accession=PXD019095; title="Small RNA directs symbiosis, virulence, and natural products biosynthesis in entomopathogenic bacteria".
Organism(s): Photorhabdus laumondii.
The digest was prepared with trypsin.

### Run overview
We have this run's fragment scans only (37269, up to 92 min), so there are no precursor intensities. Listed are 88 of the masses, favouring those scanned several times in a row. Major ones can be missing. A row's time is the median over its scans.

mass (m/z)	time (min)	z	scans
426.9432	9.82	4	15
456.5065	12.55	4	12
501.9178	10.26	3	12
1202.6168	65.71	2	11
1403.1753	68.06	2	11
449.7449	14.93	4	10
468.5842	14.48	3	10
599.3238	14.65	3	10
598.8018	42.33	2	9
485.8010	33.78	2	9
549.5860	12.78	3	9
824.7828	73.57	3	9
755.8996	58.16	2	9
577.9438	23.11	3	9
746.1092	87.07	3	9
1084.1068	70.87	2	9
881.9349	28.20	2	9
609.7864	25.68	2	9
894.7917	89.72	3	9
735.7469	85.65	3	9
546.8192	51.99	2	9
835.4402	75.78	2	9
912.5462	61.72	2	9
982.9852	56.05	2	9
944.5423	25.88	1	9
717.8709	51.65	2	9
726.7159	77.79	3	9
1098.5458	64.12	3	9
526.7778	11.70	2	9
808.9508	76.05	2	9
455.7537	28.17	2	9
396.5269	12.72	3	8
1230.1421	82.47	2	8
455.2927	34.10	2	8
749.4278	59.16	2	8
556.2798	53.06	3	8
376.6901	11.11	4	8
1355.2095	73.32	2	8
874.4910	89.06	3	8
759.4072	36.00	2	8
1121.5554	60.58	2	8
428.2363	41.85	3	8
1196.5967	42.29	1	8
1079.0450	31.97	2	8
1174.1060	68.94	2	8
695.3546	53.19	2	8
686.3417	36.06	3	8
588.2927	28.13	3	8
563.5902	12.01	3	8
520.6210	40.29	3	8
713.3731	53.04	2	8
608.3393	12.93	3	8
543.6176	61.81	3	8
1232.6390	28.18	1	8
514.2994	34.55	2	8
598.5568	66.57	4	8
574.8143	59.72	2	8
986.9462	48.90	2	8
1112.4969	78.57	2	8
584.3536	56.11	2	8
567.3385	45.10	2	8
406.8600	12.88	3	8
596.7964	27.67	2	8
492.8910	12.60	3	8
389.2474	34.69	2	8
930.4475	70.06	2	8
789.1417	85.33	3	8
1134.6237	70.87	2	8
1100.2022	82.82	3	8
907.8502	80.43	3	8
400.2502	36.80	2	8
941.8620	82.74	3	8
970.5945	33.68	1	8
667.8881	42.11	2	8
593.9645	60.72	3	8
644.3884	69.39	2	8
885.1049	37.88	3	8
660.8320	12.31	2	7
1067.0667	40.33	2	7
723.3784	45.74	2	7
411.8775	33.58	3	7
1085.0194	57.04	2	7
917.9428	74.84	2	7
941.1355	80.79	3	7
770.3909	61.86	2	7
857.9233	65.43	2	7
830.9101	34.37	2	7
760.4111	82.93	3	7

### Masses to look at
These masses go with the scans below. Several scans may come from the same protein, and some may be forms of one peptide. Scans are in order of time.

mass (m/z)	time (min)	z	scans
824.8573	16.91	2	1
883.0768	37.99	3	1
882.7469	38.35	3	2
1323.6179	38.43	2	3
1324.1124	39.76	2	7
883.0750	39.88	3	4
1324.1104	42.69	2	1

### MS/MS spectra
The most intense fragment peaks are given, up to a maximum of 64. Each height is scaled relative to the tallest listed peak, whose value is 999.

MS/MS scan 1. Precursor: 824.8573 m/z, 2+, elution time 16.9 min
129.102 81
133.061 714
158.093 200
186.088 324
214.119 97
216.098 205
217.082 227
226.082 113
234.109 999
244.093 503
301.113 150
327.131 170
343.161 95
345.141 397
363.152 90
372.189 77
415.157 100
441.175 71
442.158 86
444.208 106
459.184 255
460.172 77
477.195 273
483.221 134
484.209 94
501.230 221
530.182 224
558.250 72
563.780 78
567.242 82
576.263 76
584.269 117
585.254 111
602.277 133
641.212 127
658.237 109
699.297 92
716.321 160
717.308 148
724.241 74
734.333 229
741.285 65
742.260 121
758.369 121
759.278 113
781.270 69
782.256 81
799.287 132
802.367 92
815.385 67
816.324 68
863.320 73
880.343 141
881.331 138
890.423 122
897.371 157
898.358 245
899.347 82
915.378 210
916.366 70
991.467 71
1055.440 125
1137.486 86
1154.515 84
Likeliest peptide: NADNDQTGVGTVNETN - secure, 99%
Assigned peaks: y1 = 133.061 | a2 = 158.093 | b2 = 186.088 | internal VN = 214.119 | y2-H2O = 216.098 | y2-NH3 = 217.082 | y2 = 234.109 | internal DQ = 244.093 | b3 = 301.113 | internal VNE = 343.161 | y3-H2O = 345.141 | y3 = 363.152 | internal GTVN = 372.189 | b4 = 415.157 | internal TVNE = 444.208 | y4-H2O = 459.184 | y4-NH3 = 460.172 | y4 = 477.195 | b5 = 530.182 | y5-H2O = 558.250 | y5 = 576.263 | b6-NH3 = 641.212 | b6 = 658.237 | y7-H2O = 716.321 | y7-NH3 = 717.308 | y7 = 734.333 | b7-H2O = 741.285 | b7-NH3 = 742.260 | b8-NH3 = 799.287 | y8-H2O = 815.385 | y9 = 890.423 | b9-H2O = 897.371 | b9-NH3 = 898.358 | b9-NH3 isotope = 899.347 | b9 = 915.378 | b9 isotope = 916.366 | y10 = 991.467 | b11-H2O = 1055.440 | b12-H2O = 1154.515

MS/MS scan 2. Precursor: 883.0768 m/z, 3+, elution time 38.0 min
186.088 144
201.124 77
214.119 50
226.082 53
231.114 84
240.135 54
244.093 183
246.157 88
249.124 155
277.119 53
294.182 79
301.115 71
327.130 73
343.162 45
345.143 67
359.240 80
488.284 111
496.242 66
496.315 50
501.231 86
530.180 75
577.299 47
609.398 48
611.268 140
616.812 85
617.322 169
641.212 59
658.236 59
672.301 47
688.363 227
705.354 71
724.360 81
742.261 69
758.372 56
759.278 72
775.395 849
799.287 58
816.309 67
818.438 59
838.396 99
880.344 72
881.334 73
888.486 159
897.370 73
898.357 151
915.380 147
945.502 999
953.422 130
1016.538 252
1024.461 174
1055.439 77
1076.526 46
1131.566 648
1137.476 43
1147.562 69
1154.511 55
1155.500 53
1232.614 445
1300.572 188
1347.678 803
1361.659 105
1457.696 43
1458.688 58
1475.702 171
Compared with scan 1, this peptide measures about 998.51 Da heavier. Recurring here: scan 1's b2, b3, b5 and b9. Moved by the same mass: scan 1's y1 to 1131.566 (y11 here), y2 to 1232.614 (y12 here), y3 to 1361.659 (y13 here), y4 to 1475.702 (y14 here).
Likeliest peptide: NADNDQTGVGTVNETN[+0.9840]AGLSAEELAR - secure, 99%
Assigned peaks: b2 = 186.088 | internal TV = 201.124 | internal VN = 214.119 | internal DQ = 244.093 | y2 = 246.157 | b3 = 301.115 | internal DQT-H2O = 327.130 | internal VNE = 343.162 | internal DQT = 345.143 | y3 = 359.240 | y4 = 488.284 | b5 = 530.180 | y12 2+ = 616.812 | y5 = 617.322 | b6-NH3 = 641.212 | y6 = 688.363 | b7-NH3 = 742.261 | y7-NH3 = 758.372 | y7 = 775.395 | b8-NH3 = 799.287 | b8 = 816.309 | y8 = 888.486 | b9-H2O = 897.370 | b9-NH3 = 898.357 | b9 = 915.380 | y9 = 945.502 | y10 = 1016.538 | b11-H2O = 1055.439 | y11 = 1131.566 | b12-H2O = 1154.511 | b12-NH3 = 1155.500 | y12 = 1232.614 | y13 = 1361.659 | y14-H2O = 1457.696 | y14-H2O isotope = 1458.688 | y14 = 1475.702

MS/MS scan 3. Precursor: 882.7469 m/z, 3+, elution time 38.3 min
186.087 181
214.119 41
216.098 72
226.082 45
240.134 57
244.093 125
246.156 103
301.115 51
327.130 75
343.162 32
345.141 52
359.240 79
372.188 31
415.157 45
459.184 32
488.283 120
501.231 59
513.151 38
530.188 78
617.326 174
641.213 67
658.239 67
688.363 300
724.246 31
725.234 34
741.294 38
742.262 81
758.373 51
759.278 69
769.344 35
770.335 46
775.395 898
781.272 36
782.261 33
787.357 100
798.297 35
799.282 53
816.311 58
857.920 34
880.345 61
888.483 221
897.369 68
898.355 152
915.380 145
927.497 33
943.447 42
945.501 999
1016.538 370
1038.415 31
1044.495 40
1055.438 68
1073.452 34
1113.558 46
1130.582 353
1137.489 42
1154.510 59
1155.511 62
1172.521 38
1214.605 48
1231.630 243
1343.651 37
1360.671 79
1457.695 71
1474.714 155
Against scan 2, this peptide measures about 0.99 Da lighter. The peaks in common include scan 2's y3, y4, y5, y6, y7, y8, y9 and y10. Moved by the same mass: that scan's y11 to 1130.582, y12 to 1231.630, y13 to 1360.671, y14 to 1474.714.
Likeliest peptide: NADNDQTGVGTVNETNAGLSAEELAR - secure, 99%
Assigned peaks: b2 = 186.087 | internal VN = 214.119 | internal TN = 216.098 | internal DQ = 244.093 | y2 = 246.156 | b3 = 301.115 | internal DQT-H2O = 327.130 | internal VNE = 343.162 | internal DQT = 345.141 | y3 = 359.240 | internal GTVN = 372.188 | b4 = 415.157 | internal NDQT = 459.184 | y4 = 488.283 | b5 = 530.188 | y5 = 617.326 | b6-NH3 = 641.213 | b6 = 658.239 | y6 = 688.363 | b7-NH3 = 742.262 | y7-NH3 = 758.373 | y7 = 775.395 | b8-H2O = 798.297 | b8-NH3 = 799.282 | b8 = 816.311 | y17-NH3 2+ = 857.920 | y8 = 888.483 | b9-H2O = 897.369 | b9-NH3 = 898.355 | b9 = 915.380 | y9-H2O = 927.497 | y9 = 945.501 | y10 = 1016.538 | b11-H2O = 1055.438 | b11 = 1073.452 | y11-NH3 = 1113.558 | y11 = 1130.582 | b12-H2O = 1154.510 | b12-H2O isotope = 1155.511 | b12 = 1172.521 | y12-NH3 = 1214.605 | y12 = 1231.630 | y13-NH3 = 1343.651 | y13 = 1360.671 | y14-NH3 = 1457.695 | y14 = 1474.714

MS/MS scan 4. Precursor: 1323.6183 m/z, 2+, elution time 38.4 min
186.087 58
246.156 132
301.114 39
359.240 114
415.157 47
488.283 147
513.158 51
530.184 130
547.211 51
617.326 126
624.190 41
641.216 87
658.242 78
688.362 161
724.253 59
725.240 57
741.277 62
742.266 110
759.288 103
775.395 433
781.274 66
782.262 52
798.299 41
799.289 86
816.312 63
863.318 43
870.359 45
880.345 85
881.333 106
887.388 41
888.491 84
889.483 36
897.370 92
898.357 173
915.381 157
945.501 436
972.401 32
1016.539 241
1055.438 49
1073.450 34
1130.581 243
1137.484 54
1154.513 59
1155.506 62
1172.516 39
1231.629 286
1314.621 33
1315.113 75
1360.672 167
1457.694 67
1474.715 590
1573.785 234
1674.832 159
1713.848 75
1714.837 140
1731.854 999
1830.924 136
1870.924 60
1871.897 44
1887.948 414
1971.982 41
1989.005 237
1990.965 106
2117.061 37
Same neutral mass as scan 3, at another charge and at about the same time. The peaks in common include scan 3's y6, y7, y9, y10, y11, y12, y13 and y14.
Likeliest peptide: NADNDQTGVGTVNETNAGLSAEELAR - secure, 99%
Assigned peaks: b2 = 186.087 | y2 = 246.156 | b3 = 301.114 | y3 = 359.240 | b4 = 415.157 | y4 = 488.283 | b5-NH3 = 513.158 | b5 = 530.184 | y5 = 617.326 | b6-NH3 = 641.216 | b6 = 658.242 | y6 = 688.362 | b7-H2O = 741.277 | b7-NH3 = 742.266 | b7 = 759.288 | y7 = 775.395 | b8-H2O = 798.299 | b8-NH3 = 799.289 | b8 = 816.312 | a9 = 887.388 | b9-H2O = 897.370 | b9-NH3 = 898.357 | b9 = 915.381 | y9 = 945.501 | b10 = 972.401 | y10 = 1016.539 | b11-H2O = 1055.438 | b11 = 1073.450 | y11 = 1130.581 | b12-H2O = 1154.513 | b12-H2O isotope = 1155.506 | b12 = 1172.516 | y12 = 1231.629 | precursor-H2O 2+ = 1314.621 | precursor-NH3 2+ = 1315.113 | y13 = 1360.672 | y14-NH3 = 1457.694 | y14 = 1474.715 | y15 = 1573.785 | y16 = 1674.832 | y17-H2O = 1713.848 | y17-NH3 = 1714.837 | y17 = 1731.854 | y18 = 1830.924 | y19-NH3 = 1870.924 | y19-NH3 isotope = 1871.897 | y19 = 1887.948 | y20 = 1989.005 | y21 = 2117.061

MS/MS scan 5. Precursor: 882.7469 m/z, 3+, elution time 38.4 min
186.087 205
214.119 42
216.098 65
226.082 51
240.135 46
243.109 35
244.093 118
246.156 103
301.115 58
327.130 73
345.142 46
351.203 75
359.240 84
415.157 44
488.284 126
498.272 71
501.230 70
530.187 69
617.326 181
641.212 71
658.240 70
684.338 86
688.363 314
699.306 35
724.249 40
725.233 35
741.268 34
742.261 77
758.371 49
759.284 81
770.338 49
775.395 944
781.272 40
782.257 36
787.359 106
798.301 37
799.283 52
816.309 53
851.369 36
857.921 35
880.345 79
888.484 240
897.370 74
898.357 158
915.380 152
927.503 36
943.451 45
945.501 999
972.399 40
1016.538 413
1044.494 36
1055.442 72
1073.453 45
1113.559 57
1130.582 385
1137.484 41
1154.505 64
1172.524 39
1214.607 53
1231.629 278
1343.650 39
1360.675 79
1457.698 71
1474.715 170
The same precursor as scan 3 and at about the same time. Recurring here: scan 3's y7, y8, y9, y10, y11, y12, y13 and y14.
Likeliest peptide: NADNDQTGVGTVNETNAGLSAEELAR - secure, 99%
Assigned peaks: b2 = 186.087 | internal VN = 214.119 | internal TN = 216.098 | internal NAG = 243.109 | internal DQ = 244.093 | y2 = 246.156 | b3 = 301.115 | internal DQT-H2O = 327.130 | internal DQT = 345.142 | y3 = 359.240 | b4 = 415.157 | y4 = 488.284 | b5 = 530.187 | y5 = 617.326 | b6-NH3 = 641.212 | b6 = 658.240 | y6 = 688.363 | b7-NH3 = 742.261 | y7-NH3 = 758.371 | y7 = 775.395 | b8-H2O = 798.301 | b8-NH3 = 799.283 | b8 = 816.309 | y17-NH3 2+ = 857.921 | y8 = 888.484 | b9-H2O = 897.370 | b9-NH3 = 898.357 | b9 = 915.380 | y9 = 945.501 | b10 = 972.399 | y10 = 1016.538 | b11-H2O = 1055.442 | b11 = 1073.453 | y11-NH3 = 1113.559 | y11 = 1130.582 | b12-H2O = 1154.505 | b12 = 1172.524 | y12-NH3 = 1214.607 | y12 = 1231.629 | y13-NH3 = 1343.650 | y13 = 1360.675 | y14-NH3 = 1457.698 | y14 = 1474.715

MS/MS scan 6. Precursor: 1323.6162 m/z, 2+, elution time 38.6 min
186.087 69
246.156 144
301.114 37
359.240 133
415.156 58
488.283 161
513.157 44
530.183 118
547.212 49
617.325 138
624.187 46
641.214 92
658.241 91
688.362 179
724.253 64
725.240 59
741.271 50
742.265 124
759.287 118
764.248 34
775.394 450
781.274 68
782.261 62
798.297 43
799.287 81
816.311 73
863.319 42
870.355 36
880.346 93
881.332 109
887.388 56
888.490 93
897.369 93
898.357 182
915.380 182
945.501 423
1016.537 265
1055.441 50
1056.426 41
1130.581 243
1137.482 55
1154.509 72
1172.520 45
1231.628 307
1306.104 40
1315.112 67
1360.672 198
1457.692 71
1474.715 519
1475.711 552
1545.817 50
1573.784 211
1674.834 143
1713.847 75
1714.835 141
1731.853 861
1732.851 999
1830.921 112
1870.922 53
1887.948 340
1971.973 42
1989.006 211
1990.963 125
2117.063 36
The same neutral mass as scan 3, in a different charge state and at about the same time. Shared peaks include that scan's y6, y7, y9, y10, y11, y12, y13 and y14.
Likeliest peptide: NADNDQTGVGTVNETNAGLSAEELAR - secure, 99%
Assigned peaks: b2 = 186.087 | y2 = 246.156 | b3 = 301.114 | y3 = 359.240 | b4 = 415.156 | y4 = 488.283 | b5-NH3 = 513.157 | b5 = 530.183 | y5 = 617.325 | b6-NH3 = 641.214 | b6 = 658.241 | y6 = 688.362 | b7-NH3 = 742.265 | b7 = 759.287 | y7 = 775.394 | b8-H2O = 798.297 | b8-NH3 = 799.287 | b8 = 816.311 | a9 = 887.388 | b9-H2O = 897.369 | b9-NH3 = 898.357 | b9 = 915.380 | y9 = 945.501 | y10 = 1016.537 | b11-H2O = 1055.441 | b11-NH3 = 1056.426 | y11 = 1130.581 | b12-H2O = 1154.509 | b12 = 1172.520 | y12 = 1231.628 | precursor-NH3 2+ = 1315.112 | y13 = 1360.672 | y14-NH3 = 1457.692 | y14 = 1474.715 | y14 isotope = 1475.711 | y15 = 1573.784 | y16 = 1674.834 | y17-H2O = 1713.847 | y17-NH3 = 1714.835 | y17 = 1731.853 | y17 isotope = 1732.851 | y18 = 1830.921 | y19-NH3 = 1870.922 | y19 = 1887.948 | y20-NH3 = 1971.973 | y20 = 1989.006 | y21 = 2117.063

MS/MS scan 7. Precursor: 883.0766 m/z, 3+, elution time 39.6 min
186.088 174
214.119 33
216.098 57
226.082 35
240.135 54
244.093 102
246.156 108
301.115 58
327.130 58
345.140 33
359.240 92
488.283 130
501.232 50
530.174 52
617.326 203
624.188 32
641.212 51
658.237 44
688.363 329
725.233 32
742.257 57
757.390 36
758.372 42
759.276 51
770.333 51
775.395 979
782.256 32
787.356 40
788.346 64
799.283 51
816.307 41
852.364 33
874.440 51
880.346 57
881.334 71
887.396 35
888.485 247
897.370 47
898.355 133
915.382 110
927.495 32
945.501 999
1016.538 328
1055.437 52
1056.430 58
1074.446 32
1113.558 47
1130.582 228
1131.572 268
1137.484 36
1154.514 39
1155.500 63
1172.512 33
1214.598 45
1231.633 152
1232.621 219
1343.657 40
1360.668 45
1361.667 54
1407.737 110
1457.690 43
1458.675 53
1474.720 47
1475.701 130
Same precursor as scan 2, but 2 min later. A modification may sit on another residue here, which would move the fragments between the two sites. The peaks in common include that scan's y4, y5, y6, y7, y8, y9, y10 and y14.
Likeliest peptide: NADNDQTGVGTVN[+0.9840]ETNAGLSAEELAR - uncertain, 60% or NADNDQTGVGTVNETN[+0.9840]AGLSAEELAR - outside chance, 30%
Same sequence; the site is what is uncertain.
Assigned peaks (best match): b2 = 186.088 | internal GVG = 214.119 | internal TN = 216.098 | internal DQ = 244.093 | y2 = 246.156 | b3 = 301.115 | internal DQT-H2O = 327.130 | internal DQT = 345.140 | y3 = 359.240 | y4 = 488.283 | y5 = 617.326 | b6-NH3 = 641.212 | y6 = 688.363 | y7-H2O = 757.390 | y7-NH3 = 758.372 | y7 = 775.395 | b8-NH3 = 799.283 | b8 = 816.307 | a9 = 887.396 | y8 = 888.485 | b9-H2O = 897.370 | b9-NH3 = 898.355 | b9 = 915.382 | y9-H2O = 927.495 | y9 = 945.501 | y10 = 1016.538 | b11-H2O = 1055.437 | b11-NH3 = 1056.430 | y11-NH3 = 1113.558 | y11 = 1130.582 | y11 isotope = 1131.572 | b12-H2O = 1154.514 | b12-NH3 = 1155.500 | b12 = 1172.512 | y12-NH3 = 1214.598 | y12 = 1231.633 | y12 isotope = 1232.621 | y13-NH3 = 1343.657 | y13 = 1360.668 | y13 isotope = 1361.667 | y14-H2O = 1457.690 | y14-NH3 = 1458.675 | y14 = 1475.701

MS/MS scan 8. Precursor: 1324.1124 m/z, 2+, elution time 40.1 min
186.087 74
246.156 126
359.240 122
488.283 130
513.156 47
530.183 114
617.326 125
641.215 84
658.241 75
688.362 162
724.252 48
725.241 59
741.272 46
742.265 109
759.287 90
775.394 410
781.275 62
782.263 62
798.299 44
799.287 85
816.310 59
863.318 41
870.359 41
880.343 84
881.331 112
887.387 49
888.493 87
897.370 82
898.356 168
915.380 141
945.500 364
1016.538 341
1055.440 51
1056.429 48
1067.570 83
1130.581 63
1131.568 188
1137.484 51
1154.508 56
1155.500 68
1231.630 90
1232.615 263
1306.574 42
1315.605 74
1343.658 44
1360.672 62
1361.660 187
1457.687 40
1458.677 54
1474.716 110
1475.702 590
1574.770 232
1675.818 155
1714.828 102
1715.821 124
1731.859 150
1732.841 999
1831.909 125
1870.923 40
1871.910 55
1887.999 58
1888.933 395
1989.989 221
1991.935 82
The same neutral mass as scan 2, at another charge, but 2 min later. The peaks in common include that scan's y6, y7, y9, y10, y11, y12, y13 and y14.
Likeliest peptide: NADNDQTGVGTVNETN[+0.9840]AGLSAEELAR - probable, 95%
Assigned peaks: b2 = 186.087 | y2 = 246.156 | y3 = 359.240 | y4 = 488.283 | b5-NH3 = 513.156 | b5 = 530.183 | y5 = 617.326 | b6-NH3 = 641.215 | b6 = 658.241 | y6 = 688.362 | b7-H2O = 741.272 | b7-NH3 = 742.265 | b7 = 759.287 | y7 = 775.394 | b8-H2O = 798.299 | b8-NH3 = 799.287 | b8 = 816.310 | a9 = 887.387 | b9-H2O = 897.370 | b9-NH3 = 898.356 | b9 = 915.380 | y9 = 945.500 | y10 = 1016.538 | b11-H2O = 1055.440 | b11-NH3 = 1056.429 | y11 = 1131.568 | b12-H2O = 1154.508 | b12-NH3 = 1155.500 | y12 = 1232.615 | precursor-NH3 2+ = 1315.605 | y13-H2O = 1343.658 | y13 = 1361.660 | y14-H2O = 1457.687 | y14-NH3 = 1458.677 | y14 = 1475.702 | y15 = 1574.770 | y16 = 1675.818 | y17-H2O = 1714.828 | y17-NH3 = 1715.821 | y17 = 1732.841 | y18 = 1831.909 | y19-H2O = 1870.923 | y19-NH3 = 1871.910 | y19 = 1888.933 | y20 = 1989.989

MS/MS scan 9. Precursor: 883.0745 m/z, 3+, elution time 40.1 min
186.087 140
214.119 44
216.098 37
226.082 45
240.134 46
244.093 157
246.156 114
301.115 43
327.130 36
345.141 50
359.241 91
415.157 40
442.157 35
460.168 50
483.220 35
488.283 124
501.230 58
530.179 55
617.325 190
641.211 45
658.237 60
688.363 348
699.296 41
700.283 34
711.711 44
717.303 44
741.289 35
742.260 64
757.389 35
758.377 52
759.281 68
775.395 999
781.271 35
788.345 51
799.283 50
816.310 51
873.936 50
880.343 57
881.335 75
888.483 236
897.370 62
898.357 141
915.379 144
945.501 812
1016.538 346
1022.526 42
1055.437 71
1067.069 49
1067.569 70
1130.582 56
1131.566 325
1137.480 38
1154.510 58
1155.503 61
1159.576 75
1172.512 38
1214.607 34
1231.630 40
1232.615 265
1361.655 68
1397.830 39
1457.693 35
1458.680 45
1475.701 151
The same precursor as scan 2, but 2 min later. The peaks in common include scan 2's y7, y8, y9, y10, y11, y12, y13 and y14.
Likeliest peptide: NADNDQTGVGTVNETN[+0.9840]AGLSAEELAR - probable, 95%
Assigned peaks: b2 = 186.087 | internal VN = 214.119 | internal DQ-CO = 216.098 | internal DQ = 244.093 | y2 = 246.156 | b3 = 301.115 | internal DQT-H2O = 327.130 | internal DQT = 345.141 | y3 = 359.241 | b4 = 415.157 | internal NETN[+0.9840] = 460.168 | y4 = 488.283 | b5 = 530.179 | y5 = 617.325 | b6-NH3 = 641.211 | b6 = 658.237 | y6 = 688.363 | b7-NH3 = 742.260 | y7-H2O = 757.389 | y7 = 775.395 | b8-NH3 = 799.283 | b8 = 816.310 | y8 = 888.483 | b9-H2O = 897.370 | b9-NH3 = 898.357 | b9 = 915.379 | y9 = 945.501 | y10 = 1016.538 | b11-H2O = 1055.437 | y11 = 1131.566 | b12-H2O = 1154.510 | b12-NH3 = 1155.503 | b12 = 1172.512 | y12-H2O = 1214.607 | y12 = 1232.615 | y13 = 1361.655 | y14-H2O = 1457.693 | y14-NH3 = 1458.680 | y14 = 1475.701

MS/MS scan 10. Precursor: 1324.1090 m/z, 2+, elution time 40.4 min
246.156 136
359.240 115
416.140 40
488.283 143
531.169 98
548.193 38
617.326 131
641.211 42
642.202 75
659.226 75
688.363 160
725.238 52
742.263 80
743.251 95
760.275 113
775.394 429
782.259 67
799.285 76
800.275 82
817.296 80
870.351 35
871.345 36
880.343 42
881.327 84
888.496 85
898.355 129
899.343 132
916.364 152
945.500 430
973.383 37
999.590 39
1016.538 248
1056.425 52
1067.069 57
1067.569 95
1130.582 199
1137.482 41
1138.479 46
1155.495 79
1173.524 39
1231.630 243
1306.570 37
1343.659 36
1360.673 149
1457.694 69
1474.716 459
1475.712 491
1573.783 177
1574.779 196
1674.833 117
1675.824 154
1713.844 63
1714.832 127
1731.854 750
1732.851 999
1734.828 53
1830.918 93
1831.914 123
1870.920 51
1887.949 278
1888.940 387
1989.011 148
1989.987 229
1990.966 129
Same neutral mass as scan 9, at another charge and at about the same time. A modification may sit on another residue here, which would move the fragments between the two sites. Shared peaks include that scan's y2, y3, y4, y5, y6, y7, y9 and y10.
Likeliest peptide: N[+0.9840]ADNDQTGVGTVNETNAGLSAEELAR - favoured, 65% or NADN[+0.9840]DQTGVGTVNETNAGLSAEELAR - outside chance, 30%
Same sequence; the site is what is uncertain.
Assigned peaks (best match): y2 = 246.156 | y3 = 359.240 | b4 = 416.140 | y4 = 488.283 | b5 = 531.169 | y5 = 617.326 | b6-H2O = 641.211 | b6-NH3 = 642.202 | b6 = 659.226 | y6 = 688.363 | b7-H2O = 742.263 | b7-NH3 = 743.251 | b7 = 760.275 | y7 = 775.394 | b8-H2O = 799.285 | b8-NH3 = 800.275 | b8 = 817.296 | b9-H2O = 898.355 | b9-NH3 = 899.343 | b9 = 916.364 | y9 = 945.500 | b10 = 973.383 | y10 = 1016.538 | b11-H2O = 1056.425 | y11 = 1130.582 | b12-H2O = 1155.495 | y12 = 1231.630 | y13 = 1360.673 | y14-NH3 = 1457.694 | y14 = 1474.716 | y14 isotope = 1475.712 | y15 = 1573.783 | y15 isotope = 1574.779 | y16 = 1674.833 | y16 isotope = 1675.824 | y17-H2O = 1713.844 | y17-NH3 = 1714.832 | y17 = 1731.854 | y17 isotope = 1732.851 | y18 = 1830.918 | y18 isotope = 1831.914 | y19-NH3 = 1870.920 | y19 = 1887.949 | y19 isotope = 1888.940

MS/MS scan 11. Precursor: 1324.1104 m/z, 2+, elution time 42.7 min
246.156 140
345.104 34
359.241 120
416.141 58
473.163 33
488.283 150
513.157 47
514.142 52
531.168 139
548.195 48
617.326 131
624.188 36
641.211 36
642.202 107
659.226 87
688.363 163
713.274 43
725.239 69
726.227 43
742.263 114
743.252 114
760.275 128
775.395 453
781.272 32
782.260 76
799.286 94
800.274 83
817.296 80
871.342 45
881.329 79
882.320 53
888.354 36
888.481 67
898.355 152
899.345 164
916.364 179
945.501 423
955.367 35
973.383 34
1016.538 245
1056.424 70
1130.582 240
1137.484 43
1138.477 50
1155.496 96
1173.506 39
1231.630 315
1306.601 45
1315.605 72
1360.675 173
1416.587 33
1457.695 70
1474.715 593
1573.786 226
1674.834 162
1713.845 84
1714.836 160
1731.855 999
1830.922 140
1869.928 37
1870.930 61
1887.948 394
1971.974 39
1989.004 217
Same neutral mass as scan 2, at another charge, but 5 min later. A modification may sit on another residue here, which would move the fragments between the two sites. Shared peaks include scan 2's y3, y4, y5, y6, y7, y8, y9 and y10.
Likeliest peptide: N[+0.9840]ADNDQTGVGTVNETNAGLSAEELAR - favoured, 75% or NADN[+0.9840]DQTGVGTVNETNAGLSAEELAR - outside chance, 25%
Same sequence; the site is what is uncertain.
Assigned peaks (best match): y2 = 246.156 | internal DND = 345.104 | y3 = 359.241 | b4 = 416.141 | internal DNDQ = 473.163 | y4 = 488.283 | b5-H2O = 513.157 | b5-NH3 = 514.142 | b5 = 531.168 | y5 = 617.326 | b6-H2O = 641.211 | b6-NH3 = 642.202 | b6 = 659.226 | y6 = 688.363 | b7-H2O = 742.263 | b7-NH3 = 743.252 | b7 = 760.275 | y7 = 775.395 | b8-H2O = 799.286 | b8-NH3 = 800.274 | b8 = 817.296 | y8 = 888.481 | b9-H2O = 898.355 | b9-NH3 = 899.345 | b9 = 916.364 | y9 = 945.501 | b10 = 973.383 | y10 = 1016.538 | b11-H2O = 1056.424 | y11 = 1130.582 | b12-H2O = 1155.496 | b12 = 1173.506 | y12 = 1231.630 | precursor-NH3 2+ = 1315.605 | y13 = 1360.675 | b14 = 1416.587 | y14-NH3 = 1457.695 | y14 = 1474.715 | y15 = 1573.786 | y16 = 1674.834 | y17-H2O = 1713.845 | y17-NH3 = 1714.836 | y17 = 1731.855 | y18 = 1830.922 | y19-H2O = 1869.928 | y19-NH3 = 1870.930 | y19 = 1887.948 | y20-NH3 = 1971.974 | y20 = 1989.004

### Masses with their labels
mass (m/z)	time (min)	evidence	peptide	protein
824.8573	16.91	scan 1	NADNDQTGVGTVNETN	pal
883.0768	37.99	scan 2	NADNDQTGVGTVNETN[+0.9840]AGLSAEELAR	pal
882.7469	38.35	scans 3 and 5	NADNDQTGVGTVNETNAGLSAEELAR	pal
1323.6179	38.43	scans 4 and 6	NADNDQTGVGTVNETNAGLSAEELAR	pal
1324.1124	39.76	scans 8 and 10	NADNDQTGVGTVNETN[+0.9840]AGLSAEELAR	pal
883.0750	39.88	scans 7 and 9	NADNDQTGVGTVNETN[+0.9840]AGLSAEELAR	pal
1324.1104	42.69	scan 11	N[+0.9840]ADNDQTGVGTVNETNAGLSAEELAR (site uncertain)	pal

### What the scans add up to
- Scans 1, 2, 3, 4, 5, 6, 7, 8, 9, 10 and 11: 2 peptides of Peptidoglycan-associated lipoprotein (pal, A0A6L9JI69). These scans cover residues 27-52 of its 166 residues.